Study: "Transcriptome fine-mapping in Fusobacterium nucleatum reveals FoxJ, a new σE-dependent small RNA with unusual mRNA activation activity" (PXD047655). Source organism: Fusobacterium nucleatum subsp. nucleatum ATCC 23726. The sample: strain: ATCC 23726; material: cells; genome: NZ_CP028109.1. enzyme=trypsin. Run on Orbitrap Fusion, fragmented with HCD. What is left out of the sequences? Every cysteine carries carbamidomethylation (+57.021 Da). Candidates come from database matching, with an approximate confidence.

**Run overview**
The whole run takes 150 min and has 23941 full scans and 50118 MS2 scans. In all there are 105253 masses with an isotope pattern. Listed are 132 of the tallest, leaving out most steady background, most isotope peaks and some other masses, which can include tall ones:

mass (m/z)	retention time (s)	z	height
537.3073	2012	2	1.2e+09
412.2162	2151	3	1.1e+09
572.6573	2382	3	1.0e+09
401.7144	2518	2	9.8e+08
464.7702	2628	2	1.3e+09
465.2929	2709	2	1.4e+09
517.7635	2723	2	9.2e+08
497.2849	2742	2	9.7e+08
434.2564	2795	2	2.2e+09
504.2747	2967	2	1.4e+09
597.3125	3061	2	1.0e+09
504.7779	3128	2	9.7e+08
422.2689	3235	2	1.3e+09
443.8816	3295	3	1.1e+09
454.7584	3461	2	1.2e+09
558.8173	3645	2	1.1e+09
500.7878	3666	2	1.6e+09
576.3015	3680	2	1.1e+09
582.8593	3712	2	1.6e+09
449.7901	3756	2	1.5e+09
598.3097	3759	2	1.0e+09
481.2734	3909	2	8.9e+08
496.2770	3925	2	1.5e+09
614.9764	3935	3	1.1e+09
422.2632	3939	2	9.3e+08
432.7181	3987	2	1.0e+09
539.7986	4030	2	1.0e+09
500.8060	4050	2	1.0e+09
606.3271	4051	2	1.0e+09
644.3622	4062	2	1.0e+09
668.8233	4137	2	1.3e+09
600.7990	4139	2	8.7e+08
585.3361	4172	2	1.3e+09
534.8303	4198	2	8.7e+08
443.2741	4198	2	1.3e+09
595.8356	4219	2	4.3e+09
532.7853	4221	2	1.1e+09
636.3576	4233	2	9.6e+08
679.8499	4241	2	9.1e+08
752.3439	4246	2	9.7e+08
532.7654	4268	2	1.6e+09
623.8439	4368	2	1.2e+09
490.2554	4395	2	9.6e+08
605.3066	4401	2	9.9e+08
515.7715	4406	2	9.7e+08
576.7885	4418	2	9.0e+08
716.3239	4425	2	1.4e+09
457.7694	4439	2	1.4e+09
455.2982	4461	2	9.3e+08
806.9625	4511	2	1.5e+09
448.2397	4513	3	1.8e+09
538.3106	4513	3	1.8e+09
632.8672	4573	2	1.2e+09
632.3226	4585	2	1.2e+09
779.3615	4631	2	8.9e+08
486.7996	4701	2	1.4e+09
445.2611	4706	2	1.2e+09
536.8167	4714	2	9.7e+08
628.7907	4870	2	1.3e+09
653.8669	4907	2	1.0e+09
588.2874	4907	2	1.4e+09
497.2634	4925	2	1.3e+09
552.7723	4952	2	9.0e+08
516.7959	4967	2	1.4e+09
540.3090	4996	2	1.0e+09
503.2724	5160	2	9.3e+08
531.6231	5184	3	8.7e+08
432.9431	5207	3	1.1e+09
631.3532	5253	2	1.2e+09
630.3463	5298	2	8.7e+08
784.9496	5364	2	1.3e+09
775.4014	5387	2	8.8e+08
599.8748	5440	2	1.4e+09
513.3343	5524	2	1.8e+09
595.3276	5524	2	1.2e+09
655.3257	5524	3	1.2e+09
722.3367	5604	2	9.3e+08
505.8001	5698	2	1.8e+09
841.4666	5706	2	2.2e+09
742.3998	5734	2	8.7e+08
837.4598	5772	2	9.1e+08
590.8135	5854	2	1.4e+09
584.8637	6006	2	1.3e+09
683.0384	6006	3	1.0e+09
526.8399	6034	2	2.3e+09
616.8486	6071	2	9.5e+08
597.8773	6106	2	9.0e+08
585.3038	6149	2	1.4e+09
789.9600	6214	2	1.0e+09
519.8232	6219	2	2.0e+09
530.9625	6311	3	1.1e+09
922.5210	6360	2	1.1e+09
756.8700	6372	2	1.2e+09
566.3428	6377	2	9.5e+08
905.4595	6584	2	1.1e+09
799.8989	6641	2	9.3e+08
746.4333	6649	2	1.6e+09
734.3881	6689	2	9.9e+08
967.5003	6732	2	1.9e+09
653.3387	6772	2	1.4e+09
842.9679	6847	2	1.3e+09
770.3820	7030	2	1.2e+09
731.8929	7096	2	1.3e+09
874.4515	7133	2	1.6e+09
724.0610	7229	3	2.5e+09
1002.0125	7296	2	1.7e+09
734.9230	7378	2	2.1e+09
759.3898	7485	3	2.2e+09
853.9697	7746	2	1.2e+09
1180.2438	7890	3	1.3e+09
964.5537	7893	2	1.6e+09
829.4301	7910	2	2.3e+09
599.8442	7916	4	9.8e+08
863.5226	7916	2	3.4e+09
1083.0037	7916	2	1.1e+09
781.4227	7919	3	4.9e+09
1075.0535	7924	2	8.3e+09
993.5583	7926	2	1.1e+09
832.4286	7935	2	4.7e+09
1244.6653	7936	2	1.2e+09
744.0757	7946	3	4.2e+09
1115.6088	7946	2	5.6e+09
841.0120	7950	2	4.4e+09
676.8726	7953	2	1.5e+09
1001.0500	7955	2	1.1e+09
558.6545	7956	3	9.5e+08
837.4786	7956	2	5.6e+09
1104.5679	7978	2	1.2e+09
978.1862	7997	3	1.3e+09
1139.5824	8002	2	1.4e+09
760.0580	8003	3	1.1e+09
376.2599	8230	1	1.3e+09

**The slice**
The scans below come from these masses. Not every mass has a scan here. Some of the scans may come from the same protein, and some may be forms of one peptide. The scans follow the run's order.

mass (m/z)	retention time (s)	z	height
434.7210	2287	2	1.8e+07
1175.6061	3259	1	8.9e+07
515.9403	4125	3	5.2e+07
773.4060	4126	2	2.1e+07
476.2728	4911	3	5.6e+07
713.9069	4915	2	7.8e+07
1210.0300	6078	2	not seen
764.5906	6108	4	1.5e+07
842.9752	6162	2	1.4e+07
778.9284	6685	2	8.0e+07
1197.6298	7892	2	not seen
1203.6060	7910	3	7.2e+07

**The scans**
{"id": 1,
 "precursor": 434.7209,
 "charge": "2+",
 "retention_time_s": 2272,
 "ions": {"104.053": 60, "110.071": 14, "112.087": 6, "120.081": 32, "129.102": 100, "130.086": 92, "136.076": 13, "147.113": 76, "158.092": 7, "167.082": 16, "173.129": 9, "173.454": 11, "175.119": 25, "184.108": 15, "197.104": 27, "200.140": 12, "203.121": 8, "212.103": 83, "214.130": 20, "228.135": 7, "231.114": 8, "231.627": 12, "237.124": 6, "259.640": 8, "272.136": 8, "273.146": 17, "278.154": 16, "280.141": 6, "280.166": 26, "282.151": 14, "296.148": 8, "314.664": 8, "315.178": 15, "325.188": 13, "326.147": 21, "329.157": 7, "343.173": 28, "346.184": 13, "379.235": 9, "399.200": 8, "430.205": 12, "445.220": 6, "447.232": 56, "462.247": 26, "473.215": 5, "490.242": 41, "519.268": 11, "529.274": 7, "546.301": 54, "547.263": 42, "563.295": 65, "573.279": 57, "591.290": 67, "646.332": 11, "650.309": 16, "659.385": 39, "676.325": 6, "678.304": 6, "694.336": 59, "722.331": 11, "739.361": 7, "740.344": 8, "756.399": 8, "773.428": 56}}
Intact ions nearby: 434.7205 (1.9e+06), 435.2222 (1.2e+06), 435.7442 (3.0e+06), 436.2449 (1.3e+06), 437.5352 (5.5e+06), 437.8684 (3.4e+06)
Peaks accounted for:
147.113: y1 +K
278.154: y2 +M
214.130: b2 +GR
343.173: b3 +E
490.242: b4 +F
591.290: b5 +T
296.148: b5++
722.331: b6 +M
129.102: y1-H2O
130.086: y1-NH3
197.104: b2-NH3
326.147: b3-NH3
473.215: b4-NH3
573.279: b5-H2O
315.178: a3
462.247: a4
563.295: a5
694.336: a6
104.053: immonium M
112.087: immonium R-NH3
120.081: immonium F
Proposed sequence: GREFTMK, 99%

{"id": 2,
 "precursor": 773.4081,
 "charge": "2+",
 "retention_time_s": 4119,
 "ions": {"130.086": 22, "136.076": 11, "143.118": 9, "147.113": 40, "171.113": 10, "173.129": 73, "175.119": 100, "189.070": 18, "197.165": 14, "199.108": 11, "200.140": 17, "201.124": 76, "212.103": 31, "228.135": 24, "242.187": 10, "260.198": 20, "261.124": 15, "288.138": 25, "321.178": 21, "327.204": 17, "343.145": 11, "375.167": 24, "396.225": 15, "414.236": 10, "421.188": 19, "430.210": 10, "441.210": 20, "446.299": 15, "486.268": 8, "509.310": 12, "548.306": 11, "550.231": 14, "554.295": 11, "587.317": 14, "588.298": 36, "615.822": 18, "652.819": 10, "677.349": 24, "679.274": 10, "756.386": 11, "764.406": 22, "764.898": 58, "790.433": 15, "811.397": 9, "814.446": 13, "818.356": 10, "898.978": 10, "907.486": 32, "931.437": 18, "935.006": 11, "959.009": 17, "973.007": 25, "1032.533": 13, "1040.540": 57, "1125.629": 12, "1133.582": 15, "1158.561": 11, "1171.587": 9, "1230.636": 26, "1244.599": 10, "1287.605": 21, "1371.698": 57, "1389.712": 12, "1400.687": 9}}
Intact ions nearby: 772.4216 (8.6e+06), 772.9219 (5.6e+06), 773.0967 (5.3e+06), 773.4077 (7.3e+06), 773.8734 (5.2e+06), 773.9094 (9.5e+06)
Peaks accounted for:
175.119: y1 +R
421.188: y3 +MD
550.231: y4 +E
679.274: y5 +E
588.298: y9++
652.819: y10++ +E
242.187: b2 +KI
1125.629: b9
1371.698: b11 +MD
818.356: y6-NH3
931.437: y7-NH3
1158.561: y9-NH3
1287.605: y10-NH3
1400.687: y11-NH3
677.349: b11-H2O++
764.406: prec-H2O++
764.898: prec-NH3++
Proposed sequence: KIENIIREEMDR, 99%
Likely co-fragmented peptide: TVLPTNQIEQVSSK/2 at m/z 772.42, with y1 147.113, b2 201.124, y3 321.178, y5 548.306, y7 790.433, y9 1032.533, y10 1133.582, y11 1230.636

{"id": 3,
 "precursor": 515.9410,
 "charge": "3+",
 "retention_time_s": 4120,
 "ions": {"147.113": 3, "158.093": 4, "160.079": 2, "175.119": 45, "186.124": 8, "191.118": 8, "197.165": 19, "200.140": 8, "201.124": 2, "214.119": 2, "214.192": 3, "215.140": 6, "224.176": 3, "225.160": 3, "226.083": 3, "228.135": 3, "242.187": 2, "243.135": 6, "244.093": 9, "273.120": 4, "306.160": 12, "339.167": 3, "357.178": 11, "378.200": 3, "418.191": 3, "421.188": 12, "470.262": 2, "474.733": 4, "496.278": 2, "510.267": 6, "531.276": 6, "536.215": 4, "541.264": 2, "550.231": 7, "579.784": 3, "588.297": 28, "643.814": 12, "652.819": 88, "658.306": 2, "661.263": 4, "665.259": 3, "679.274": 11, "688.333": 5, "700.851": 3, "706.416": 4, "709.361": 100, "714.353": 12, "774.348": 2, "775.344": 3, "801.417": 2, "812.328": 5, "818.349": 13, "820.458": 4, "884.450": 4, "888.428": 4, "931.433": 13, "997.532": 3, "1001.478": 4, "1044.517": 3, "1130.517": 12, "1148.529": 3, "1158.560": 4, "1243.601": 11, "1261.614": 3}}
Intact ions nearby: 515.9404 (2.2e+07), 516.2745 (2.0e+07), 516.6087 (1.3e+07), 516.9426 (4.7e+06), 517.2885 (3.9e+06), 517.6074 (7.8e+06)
Same neutral mass as scan 2, at another charge and at about the same time. The peaks in common include that scan's b2, y1, y3, y4, y5, y9++ and y10++.
Peaks accounted for:
175.119: y1 +R
421.188: y3 +MD
550.231: y4 +E
679.274: y5 +E
418.191: y6++ +R
474.733: y7++ +I
531.276: y8++ +I
588.297: y9++ +N
652.819: y10++ +E
709.361: y11++ +I
242.187: b2 +KI
158.093: y1-NH3
273.120: y2-NH3
661.263: y5-H2O
818.349: y6-NH3
931.433: y7-NH3
1044.517: y8-NH3
1158.560: y9-NH3
579.784: y9-NH3++
643.814: y10-H2O++
700.851: y11-NH3++
224.176: b2-H2O
225.160: b2-NH3
214.192: a2
510.267: prec-NH3+++
200.140: NI-CO internal
215.140: IE-CO internal
226.083: EN-H2O internal
228.135: NI internal
243.135: IE internal
244.093: EN internal
339.167: IEN-H2O internal
357.178: IEN internal
470.262: IENI internal
Proposed sequence: KIENIIREEMDR, 99%

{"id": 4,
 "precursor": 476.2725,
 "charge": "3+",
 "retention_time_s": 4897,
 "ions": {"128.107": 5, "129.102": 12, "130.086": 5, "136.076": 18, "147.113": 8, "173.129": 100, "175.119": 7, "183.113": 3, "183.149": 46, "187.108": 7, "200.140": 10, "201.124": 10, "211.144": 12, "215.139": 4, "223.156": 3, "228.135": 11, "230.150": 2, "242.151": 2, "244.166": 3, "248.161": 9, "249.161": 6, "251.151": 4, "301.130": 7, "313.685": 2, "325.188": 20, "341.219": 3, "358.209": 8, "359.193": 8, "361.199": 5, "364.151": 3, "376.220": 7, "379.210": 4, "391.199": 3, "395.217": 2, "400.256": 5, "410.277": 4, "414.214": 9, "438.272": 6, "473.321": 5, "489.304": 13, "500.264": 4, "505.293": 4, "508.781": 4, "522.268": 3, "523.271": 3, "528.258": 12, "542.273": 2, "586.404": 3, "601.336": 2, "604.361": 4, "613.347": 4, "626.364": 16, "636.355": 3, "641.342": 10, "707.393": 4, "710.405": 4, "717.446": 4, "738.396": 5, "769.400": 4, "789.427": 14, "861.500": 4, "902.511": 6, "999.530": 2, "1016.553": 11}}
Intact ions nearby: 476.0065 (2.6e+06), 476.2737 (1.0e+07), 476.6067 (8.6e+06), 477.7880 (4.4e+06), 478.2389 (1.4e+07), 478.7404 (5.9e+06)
Peaks accounted for:
147.113: y1 +K
248.161: y2 +T
376.220: y3 +Q
489.304: y4 +I
626.364: y5 +H
313.685: y5++
789.427: y6 +Y
395.217: y6++
902.511: y7 +L
1016.553: y8 +N
508.781: y8++
201.124: b2 +SL
129.102: y1-H2O
130.086: y1-NH3
230.150: y2-H2O
358.209: y3-H2O
359.193: y3-NH3
999.530: y8-NH3
500.264: y8-NH3++
183.113: b2-H2O
173.129: a2
183.149: LP-CO internal
200.140: IN-CO internal
211.144: LP internal
223.156: HI-CO internal
228.135: IN internal
242.151: IQ internal
251.151: HI internal
301.130: YH internal
325.188: PIN internal
341.219: INL internal
379.210: HIQ internal
391.199: NLY internal
414.214: LYH internal
438.272: LPIN internal
528.258: NLYH internal
542.273: YHIQ internal
601.336: PINLY internal
738.396: PINLYH internal
136.076: immonium Y
Proposed sequence: SLPINLYHIQTK, 99%

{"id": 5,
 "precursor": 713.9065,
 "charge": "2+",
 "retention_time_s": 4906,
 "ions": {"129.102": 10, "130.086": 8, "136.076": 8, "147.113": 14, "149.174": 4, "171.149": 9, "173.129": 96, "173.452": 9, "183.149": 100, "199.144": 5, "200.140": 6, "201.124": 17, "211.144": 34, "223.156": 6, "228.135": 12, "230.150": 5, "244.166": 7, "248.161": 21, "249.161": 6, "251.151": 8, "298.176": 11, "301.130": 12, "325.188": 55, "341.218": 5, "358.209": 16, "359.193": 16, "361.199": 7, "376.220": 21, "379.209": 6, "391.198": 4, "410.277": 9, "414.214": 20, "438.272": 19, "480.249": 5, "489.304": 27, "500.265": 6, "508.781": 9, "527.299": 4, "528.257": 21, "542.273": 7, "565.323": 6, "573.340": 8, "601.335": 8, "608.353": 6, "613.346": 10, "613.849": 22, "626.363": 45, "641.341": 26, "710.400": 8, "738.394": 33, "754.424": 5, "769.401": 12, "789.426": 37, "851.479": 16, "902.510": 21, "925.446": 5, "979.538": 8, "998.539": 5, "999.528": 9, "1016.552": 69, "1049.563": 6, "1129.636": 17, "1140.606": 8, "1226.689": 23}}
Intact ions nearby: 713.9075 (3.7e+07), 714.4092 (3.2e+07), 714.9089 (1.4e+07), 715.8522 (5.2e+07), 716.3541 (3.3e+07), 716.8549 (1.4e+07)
Same neutral mass as scan 4, at another charge and at about the same time. Recurring here: that scan's y2, y3, y4, y5, y6, y7, y8 and y8++.
Peaks accounted for:
147.113: y1 +K
248.161: y2 +T
376.220: y3 +Q
489.304: y4 +I
626.363: y5 +H
789.426: y6 +Y
902.510: y7 +L
1016.552: y8 +N
508.781: y8++
1129.636: y9 +I
565.323: y9++
1226.689: y10 +P
613.849: y10++
201.124: b2 +SL
298.176: b3 +P
129.102: y1-H2O
130.086: y1-NH3
230.150: y2-H2O
358.209: y3-H2O
359.193: y3-NH3
608.353: y5-H2O
998.539: y8-H2O
999.528: y8-NH3
500.265: y8-NH3++
173.129: a2
183.149: LP-CO internal
200.140: IN-CO internal
211.144: LP internal
223.156: HI-CO internal
228.135: IN internal
251.151: HI internal
301.130: YH internal
325.188: PIN internal
341.218: INL internal
379.209: HIQ internal
391.198: NLY internal
414.214: LYH internal
438.272: LPIN internal
527.299: LYHI internal
528.257: NLYH internal
542.273: YHIQ internal
601.335: PINLY internal
738.394: PINLYH internal
136.076: immonium Y
Proposed sequence: SLPINLYHIQTK, 99%

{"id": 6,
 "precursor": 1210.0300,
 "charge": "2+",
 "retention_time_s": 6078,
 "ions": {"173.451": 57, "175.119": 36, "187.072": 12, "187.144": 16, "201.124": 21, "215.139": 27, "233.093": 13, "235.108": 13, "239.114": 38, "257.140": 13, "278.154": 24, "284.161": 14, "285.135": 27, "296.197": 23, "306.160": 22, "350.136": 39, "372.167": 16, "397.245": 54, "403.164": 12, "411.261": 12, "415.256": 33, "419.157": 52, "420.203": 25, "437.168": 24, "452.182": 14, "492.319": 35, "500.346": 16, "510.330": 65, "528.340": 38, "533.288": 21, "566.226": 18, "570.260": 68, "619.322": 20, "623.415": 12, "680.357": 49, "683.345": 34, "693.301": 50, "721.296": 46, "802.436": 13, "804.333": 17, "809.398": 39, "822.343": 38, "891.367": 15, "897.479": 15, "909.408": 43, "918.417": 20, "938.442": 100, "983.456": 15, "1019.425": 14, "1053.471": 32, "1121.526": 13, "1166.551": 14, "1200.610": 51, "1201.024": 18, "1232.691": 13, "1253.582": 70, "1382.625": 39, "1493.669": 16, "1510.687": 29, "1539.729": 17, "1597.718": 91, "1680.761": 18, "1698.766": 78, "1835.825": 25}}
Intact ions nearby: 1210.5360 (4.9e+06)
Peaks accounted for:
175.119: y1 +R
306.160: y2 +M
420.203: y3 +N
533.288: y4 +L
680.357: y5 +F
809.398: y6 +E
938.442: y7 +E
1053.471: y8 +D
1166.551: y9 +L
1253.582: y10 +S
1382.625: y11 +E
1510.687: y12 +Q
1597.718: y13 +S
1698.766: y14 +T
1835.825: y15 +H
918.417: y15++
187.072: b2 +DA
350.136: b3 +Y
437.168: b4 +S
721.296: b6 +FH
822.343: b7 +T
1493.669: y12-NH3
1680.761: y14-H2O
909.408: y15-H2O++
419.157: b4-H2O
566.226: b5-H2O
804.333: b7-H2O
891.367: b8-H2O
1019.425: b9-H2O
693.301: a6
1201.024: prec-H2O++
201.124: SL internal
235.108: AY internal
239.114: HT internal
257.140: FH-CO internal
285.135: FH internal
372.167: SFH internal
Proposed sequence: DAYSFHTSQESLDEEFLNMR, 99%

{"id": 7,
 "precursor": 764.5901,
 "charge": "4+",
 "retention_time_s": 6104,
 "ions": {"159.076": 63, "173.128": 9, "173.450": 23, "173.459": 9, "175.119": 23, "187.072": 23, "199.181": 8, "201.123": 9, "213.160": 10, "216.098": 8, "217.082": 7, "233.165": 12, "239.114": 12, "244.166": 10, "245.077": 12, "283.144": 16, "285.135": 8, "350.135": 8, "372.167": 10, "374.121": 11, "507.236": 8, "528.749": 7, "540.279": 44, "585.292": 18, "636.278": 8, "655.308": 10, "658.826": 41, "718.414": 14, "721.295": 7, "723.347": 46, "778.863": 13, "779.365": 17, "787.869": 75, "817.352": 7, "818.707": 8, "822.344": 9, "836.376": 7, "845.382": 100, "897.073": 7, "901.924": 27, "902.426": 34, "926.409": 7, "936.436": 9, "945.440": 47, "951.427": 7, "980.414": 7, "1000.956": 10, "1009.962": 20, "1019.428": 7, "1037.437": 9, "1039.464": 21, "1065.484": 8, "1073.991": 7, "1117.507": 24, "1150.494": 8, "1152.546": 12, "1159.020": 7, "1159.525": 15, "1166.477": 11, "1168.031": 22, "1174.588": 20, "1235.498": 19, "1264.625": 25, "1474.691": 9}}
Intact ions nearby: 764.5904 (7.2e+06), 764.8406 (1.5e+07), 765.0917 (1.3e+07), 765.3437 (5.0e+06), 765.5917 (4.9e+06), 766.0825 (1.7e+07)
Relative to scan 6, the neutral mass is about 636.29 Da heavier. The peaks in common include that scan's b2, b3, b6, b7 and y1.
Peaks accounted for:
175.119: y1 +R
540.279: y4 +TYT
655.308: y5 +D
528.749: y8++ +NMR
585.292: y9++ +L
658.826: y10++ +F
723.347: y11++ +E
787.869: y12++ +E
845.382: y13++ +D
901.924: y14++ +L
945.440: y15++ +S
1009.962: y16++ +E
1073.991: y17++ +Q
1117.507: y18++ +S
1168.031: y19++ +T
187.072: b2 +DA
350.135: b3 +Y
721.295: b6 +SFH
822.344: b7 +T
1037.437: b9 +SQ
1166.477: b10 +E
1039.464: y8-NH3
1152.546: y9-NH3
778.863: y12-H2O++
836.376: y13-H2O++
936.436: y15-H2O++
1000.956: y16-H2O++
1065.484: y17-NH3++
1159.020: y19-H2O++
1159.525: y19-NH3++
1019.428: b9-H2O
1235.498: b11-H2O
159.076: a2
173.128: SL-CO internal
201.123: SL internal
216.098: SQ internal
217.082: ES internal
239.114: HT internal
245.077: DE internal
285.135: FH internal
372.167: SFH internal
374.121: DEE internal
779.365: y12-H2O++ M+1
902.426: y14++ M+1
Proposed sequence: DAYSFHTSQESLDEEFLNMRDTYTR, 99%

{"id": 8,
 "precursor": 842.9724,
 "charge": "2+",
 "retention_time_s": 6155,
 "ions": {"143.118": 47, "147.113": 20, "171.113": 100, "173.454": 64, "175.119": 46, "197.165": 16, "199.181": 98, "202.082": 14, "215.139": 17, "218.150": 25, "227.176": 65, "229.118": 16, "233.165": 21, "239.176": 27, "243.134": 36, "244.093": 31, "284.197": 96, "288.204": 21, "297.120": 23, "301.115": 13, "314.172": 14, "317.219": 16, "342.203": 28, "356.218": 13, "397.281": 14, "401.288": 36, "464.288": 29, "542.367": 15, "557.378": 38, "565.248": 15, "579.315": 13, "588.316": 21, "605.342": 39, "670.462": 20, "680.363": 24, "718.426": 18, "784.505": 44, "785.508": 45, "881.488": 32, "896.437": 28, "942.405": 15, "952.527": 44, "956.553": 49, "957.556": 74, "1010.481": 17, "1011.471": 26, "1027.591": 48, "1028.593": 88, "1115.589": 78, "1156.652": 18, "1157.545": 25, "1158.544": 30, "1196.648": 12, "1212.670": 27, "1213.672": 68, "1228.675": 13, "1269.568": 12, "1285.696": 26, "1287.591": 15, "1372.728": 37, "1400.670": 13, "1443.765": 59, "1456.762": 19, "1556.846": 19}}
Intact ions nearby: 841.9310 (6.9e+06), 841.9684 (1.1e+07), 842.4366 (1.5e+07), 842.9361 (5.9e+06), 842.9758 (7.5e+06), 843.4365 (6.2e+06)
Peaks accounted for:
175.119: y1 +R
605.342: y5
718.426: y6 +L
881.488: y7 +Y
952.527: y8 +A
1115.589: y9 +Y
1228.675: y10 +I
1285.696: y11 +G
1372.728: y12 +S
1443.765: y13 +A
1556.846: y14 +L
588.316: y5-NH3
Proposed sequence: KLASGIYAYLPLGYR, 99%
Likely co-fragmented peptide: LLDQGQAGDNIGVLLR/2 at m/z 841.47, with b2 227.176, y2 288.204, b3 342.203, y3 401.288, y5 557.378, y6 670.462, y7 784.505, y9 956.553, y10 1027.591, y12 1212.670

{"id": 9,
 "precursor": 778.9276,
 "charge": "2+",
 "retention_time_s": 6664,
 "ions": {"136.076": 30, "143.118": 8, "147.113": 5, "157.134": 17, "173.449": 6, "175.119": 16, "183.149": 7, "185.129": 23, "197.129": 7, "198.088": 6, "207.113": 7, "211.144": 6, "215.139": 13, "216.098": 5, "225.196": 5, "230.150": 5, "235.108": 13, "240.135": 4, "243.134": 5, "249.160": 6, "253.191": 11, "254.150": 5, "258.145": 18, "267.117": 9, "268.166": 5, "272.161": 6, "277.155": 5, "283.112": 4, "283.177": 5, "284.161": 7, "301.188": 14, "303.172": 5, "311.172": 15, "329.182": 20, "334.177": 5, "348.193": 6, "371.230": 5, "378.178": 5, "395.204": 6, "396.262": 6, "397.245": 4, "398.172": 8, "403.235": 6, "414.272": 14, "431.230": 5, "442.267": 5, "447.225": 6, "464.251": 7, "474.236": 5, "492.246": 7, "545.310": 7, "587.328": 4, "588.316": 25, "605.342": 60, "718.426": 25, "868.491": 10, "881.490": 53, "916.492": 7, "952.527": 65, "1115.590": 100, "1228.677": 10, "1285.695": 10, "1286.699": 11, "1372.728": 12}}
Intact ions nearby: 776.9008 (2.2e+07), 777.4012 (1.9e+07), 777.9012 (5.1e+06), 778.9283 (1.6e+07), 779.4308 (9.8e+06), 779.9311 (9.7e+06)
Relative to scan 8, this peptide measures about 128.09 Da lighter. Shared peaks include that scan's y1, y5, y6, y7, y9, y10, y11 and y12.
Peaks accounted for:
175.119: y1 +R
395.204: y3 +GY
605.342: y5 +PL
718.426: y6 +L
881.490: y7 +Y
1115.590: y9 +YA
1228.677: y10 +I
1285.695: y11 +G
1372.728: y12 +S
185.129: b2 +LA
272.161: b3 +S
329.182: b4 +G
442.267: b5 +I
378.178: y3-NH3
588.316: y5-NH3
254.150: b3-H2O
311.172: b4-H2O
157.134: a2
301.188: a4
414.272: a5
183.149: LP-CO internal
198.088: ASG-H2O internal
207.113: YA-CO internal
211.144: LP internal
216.098: ASG internal
235.108: YA internal
240.135: SGI-H2O internal
249.160: IY-CO internal
258.145: SGI internal
268.166: PLG internal
277.155: IY internal
334.177: GIY internal
348.193: IYA internal
398.172: YAY internal
431.230: PLGY internal
136.076: immonium Y
1286.699: y11 M+1
Proposed sequence: LASGIYAYLPLGYR, 99%

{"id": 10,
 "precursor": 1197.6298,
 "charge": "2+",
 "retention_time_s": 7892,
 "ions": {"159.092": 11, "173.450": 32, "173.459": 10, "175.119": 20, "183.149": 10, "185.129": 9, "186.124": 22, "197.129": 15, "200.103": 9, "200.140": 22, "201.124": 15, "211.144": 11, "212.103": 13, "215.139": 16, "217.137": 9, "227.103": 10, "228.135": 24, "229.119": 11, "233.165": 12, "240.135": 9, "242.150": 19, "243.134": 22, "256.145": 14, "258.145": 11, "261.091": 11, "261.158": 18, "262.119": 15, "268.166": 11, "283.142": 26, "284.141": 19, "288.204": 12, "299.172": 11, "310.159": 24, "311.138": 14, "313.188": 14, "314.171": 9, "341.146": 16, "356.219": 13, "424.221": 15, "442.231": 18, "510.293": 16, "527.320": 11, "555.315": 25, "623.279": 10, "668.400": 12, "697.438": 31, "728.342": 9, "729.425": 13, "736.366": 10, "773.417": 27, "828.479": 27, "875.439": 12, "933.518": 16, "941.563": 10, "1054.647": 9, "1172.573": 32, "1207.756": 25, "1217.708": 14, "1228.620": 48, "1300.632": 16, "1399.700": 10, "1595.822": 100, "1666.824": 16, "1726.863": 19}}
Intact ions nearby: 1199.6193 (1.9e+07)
Peaks accounted for:
175.119: y1 +R
875.439: y7
1172.573: y10 +PAE
1300.632: y11 +Q
1399.700: y12 +V
1595.822: y14 +PV
1726.863: y15 +M
200.103: b3 +AGA
313.188: b4 +L
442.231: b5 +E
555.315: b6 +L
668.400: b7 +L
424.221: b5-H2O
527.320: a6
242.150: GAL internal
314.171: ALE internal
356.219: LEL internal
159.092: immonium W
Proposed sequence: AGALELLMPVVQPAELWQESGR, 99%

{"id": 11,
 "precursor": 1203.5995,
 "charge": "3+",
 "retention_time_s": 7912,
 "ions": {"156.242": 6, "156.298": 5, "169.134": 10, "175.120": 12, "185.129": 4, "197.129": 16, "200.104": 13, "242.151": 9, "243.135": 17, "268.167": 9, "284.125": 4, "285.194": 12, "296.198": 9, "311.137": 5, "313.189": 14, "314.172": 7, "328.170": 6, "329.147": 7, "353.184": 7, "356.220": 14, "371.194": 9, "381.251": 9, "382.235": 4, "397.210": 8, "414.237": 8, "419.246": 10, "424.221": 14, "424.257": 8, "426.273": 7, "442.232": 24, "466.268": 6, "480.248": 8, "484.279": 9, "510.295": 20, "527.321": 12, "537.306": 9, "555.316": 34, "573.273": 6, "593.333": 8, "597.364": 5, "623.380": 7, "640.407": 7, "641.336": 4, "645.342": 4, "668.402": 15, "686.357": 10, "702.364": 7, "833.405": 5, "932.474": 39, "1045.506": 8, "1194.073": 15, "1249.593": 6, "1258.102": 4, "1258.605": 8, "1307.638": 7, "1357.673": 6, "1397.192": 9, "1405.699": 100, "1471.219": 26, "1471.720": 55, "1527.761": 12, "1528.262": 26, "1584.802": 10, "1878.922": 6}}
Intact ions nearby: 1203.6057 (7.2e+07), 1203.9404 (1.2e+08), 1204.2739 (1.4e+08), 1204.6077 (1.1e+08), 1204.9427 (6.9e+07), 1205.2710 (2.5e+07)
Relative to scan 10, this peptide measures about 1214.53 Da heavier. The peaks in common include that scan's b3, b4, b5, b6, b7 and y1.
Peaks accounted for:
175.120: y1 +R
419.246: y3 +ML
645.342: y5 +PE
702.364: y6 +G
833.405: y7 +M
932.474: y8 +V
1045.506: y17++
1194.073: y20++ +PAE
1258.102: y21++ +Q
1307.638: y22++ +V
1405.699: y24++ +PV
1471.219: y25++ +M
1527.761: y26++ +L
200.104: b3 +AGA
313.189: b4 +L
442.232: b5 +E
555.316: b6 +L
668.402: b7 +L
314.172: y5-H2O++
1249.593: y21-NH3++
1397.192: y24-NH3++
424.221: b5-H2O
537.306: b6-H2O
285.194: a4
414.237: a5
527.321: a6
640.407: a7
169.134: PV-CO internal
185.129: AL internal
197.129: PV internal
242.151: GAL internal
243.135: LE internal
284.125: GPE internal
296.198: PVV internal
328.170: MPV internal
356.220: LEL internal
371.194: GALE internal
424.257: PVVQ internal
1258.605: y21++ M+1
1471.720: y25++ M+1
1528.262: y26++ M+1
Proposed sequence: AGALELLMPVVQPAELWQESGRWDVMGPEMLR, 90%

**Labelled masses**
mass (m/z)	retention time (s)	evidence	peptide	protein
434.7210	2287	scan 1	GREFTMK	proS
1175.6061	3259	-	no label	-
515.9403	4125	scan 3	KIENIIREEMDR	a variant or close relative of proS
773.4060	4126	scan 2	KIENIIREEMDR	a variant or close relative of proS
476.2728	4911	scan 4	SLPINLYHIQTK	proS
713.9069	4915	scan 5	SLPINLYHIQTK	proS
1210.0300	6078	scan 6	DAYSFHTSQESLDEEFLNMR	proS
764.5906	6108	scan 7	DAYSFHTSQESLDEEFLNMRDTYTR	proS
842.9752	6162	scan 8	KLASGIYAYLPLGYR	proS
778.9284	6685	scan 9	LASGIYAYLPLGYR	proS
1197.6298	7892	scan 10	AGALELLMPVVQPAELWQESGR	proS
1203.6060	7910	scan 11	AGALELLMPVVQPAELWQESGRWDVMGPEMLR	proS

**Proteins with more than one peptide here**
- Scans 1, 2, 3, 4, 5, 6, 7, 8, 9, 10 and 11: 9 peptides of Proline--tRNA ligase (proS, Q8RIE2) or of its close relatives.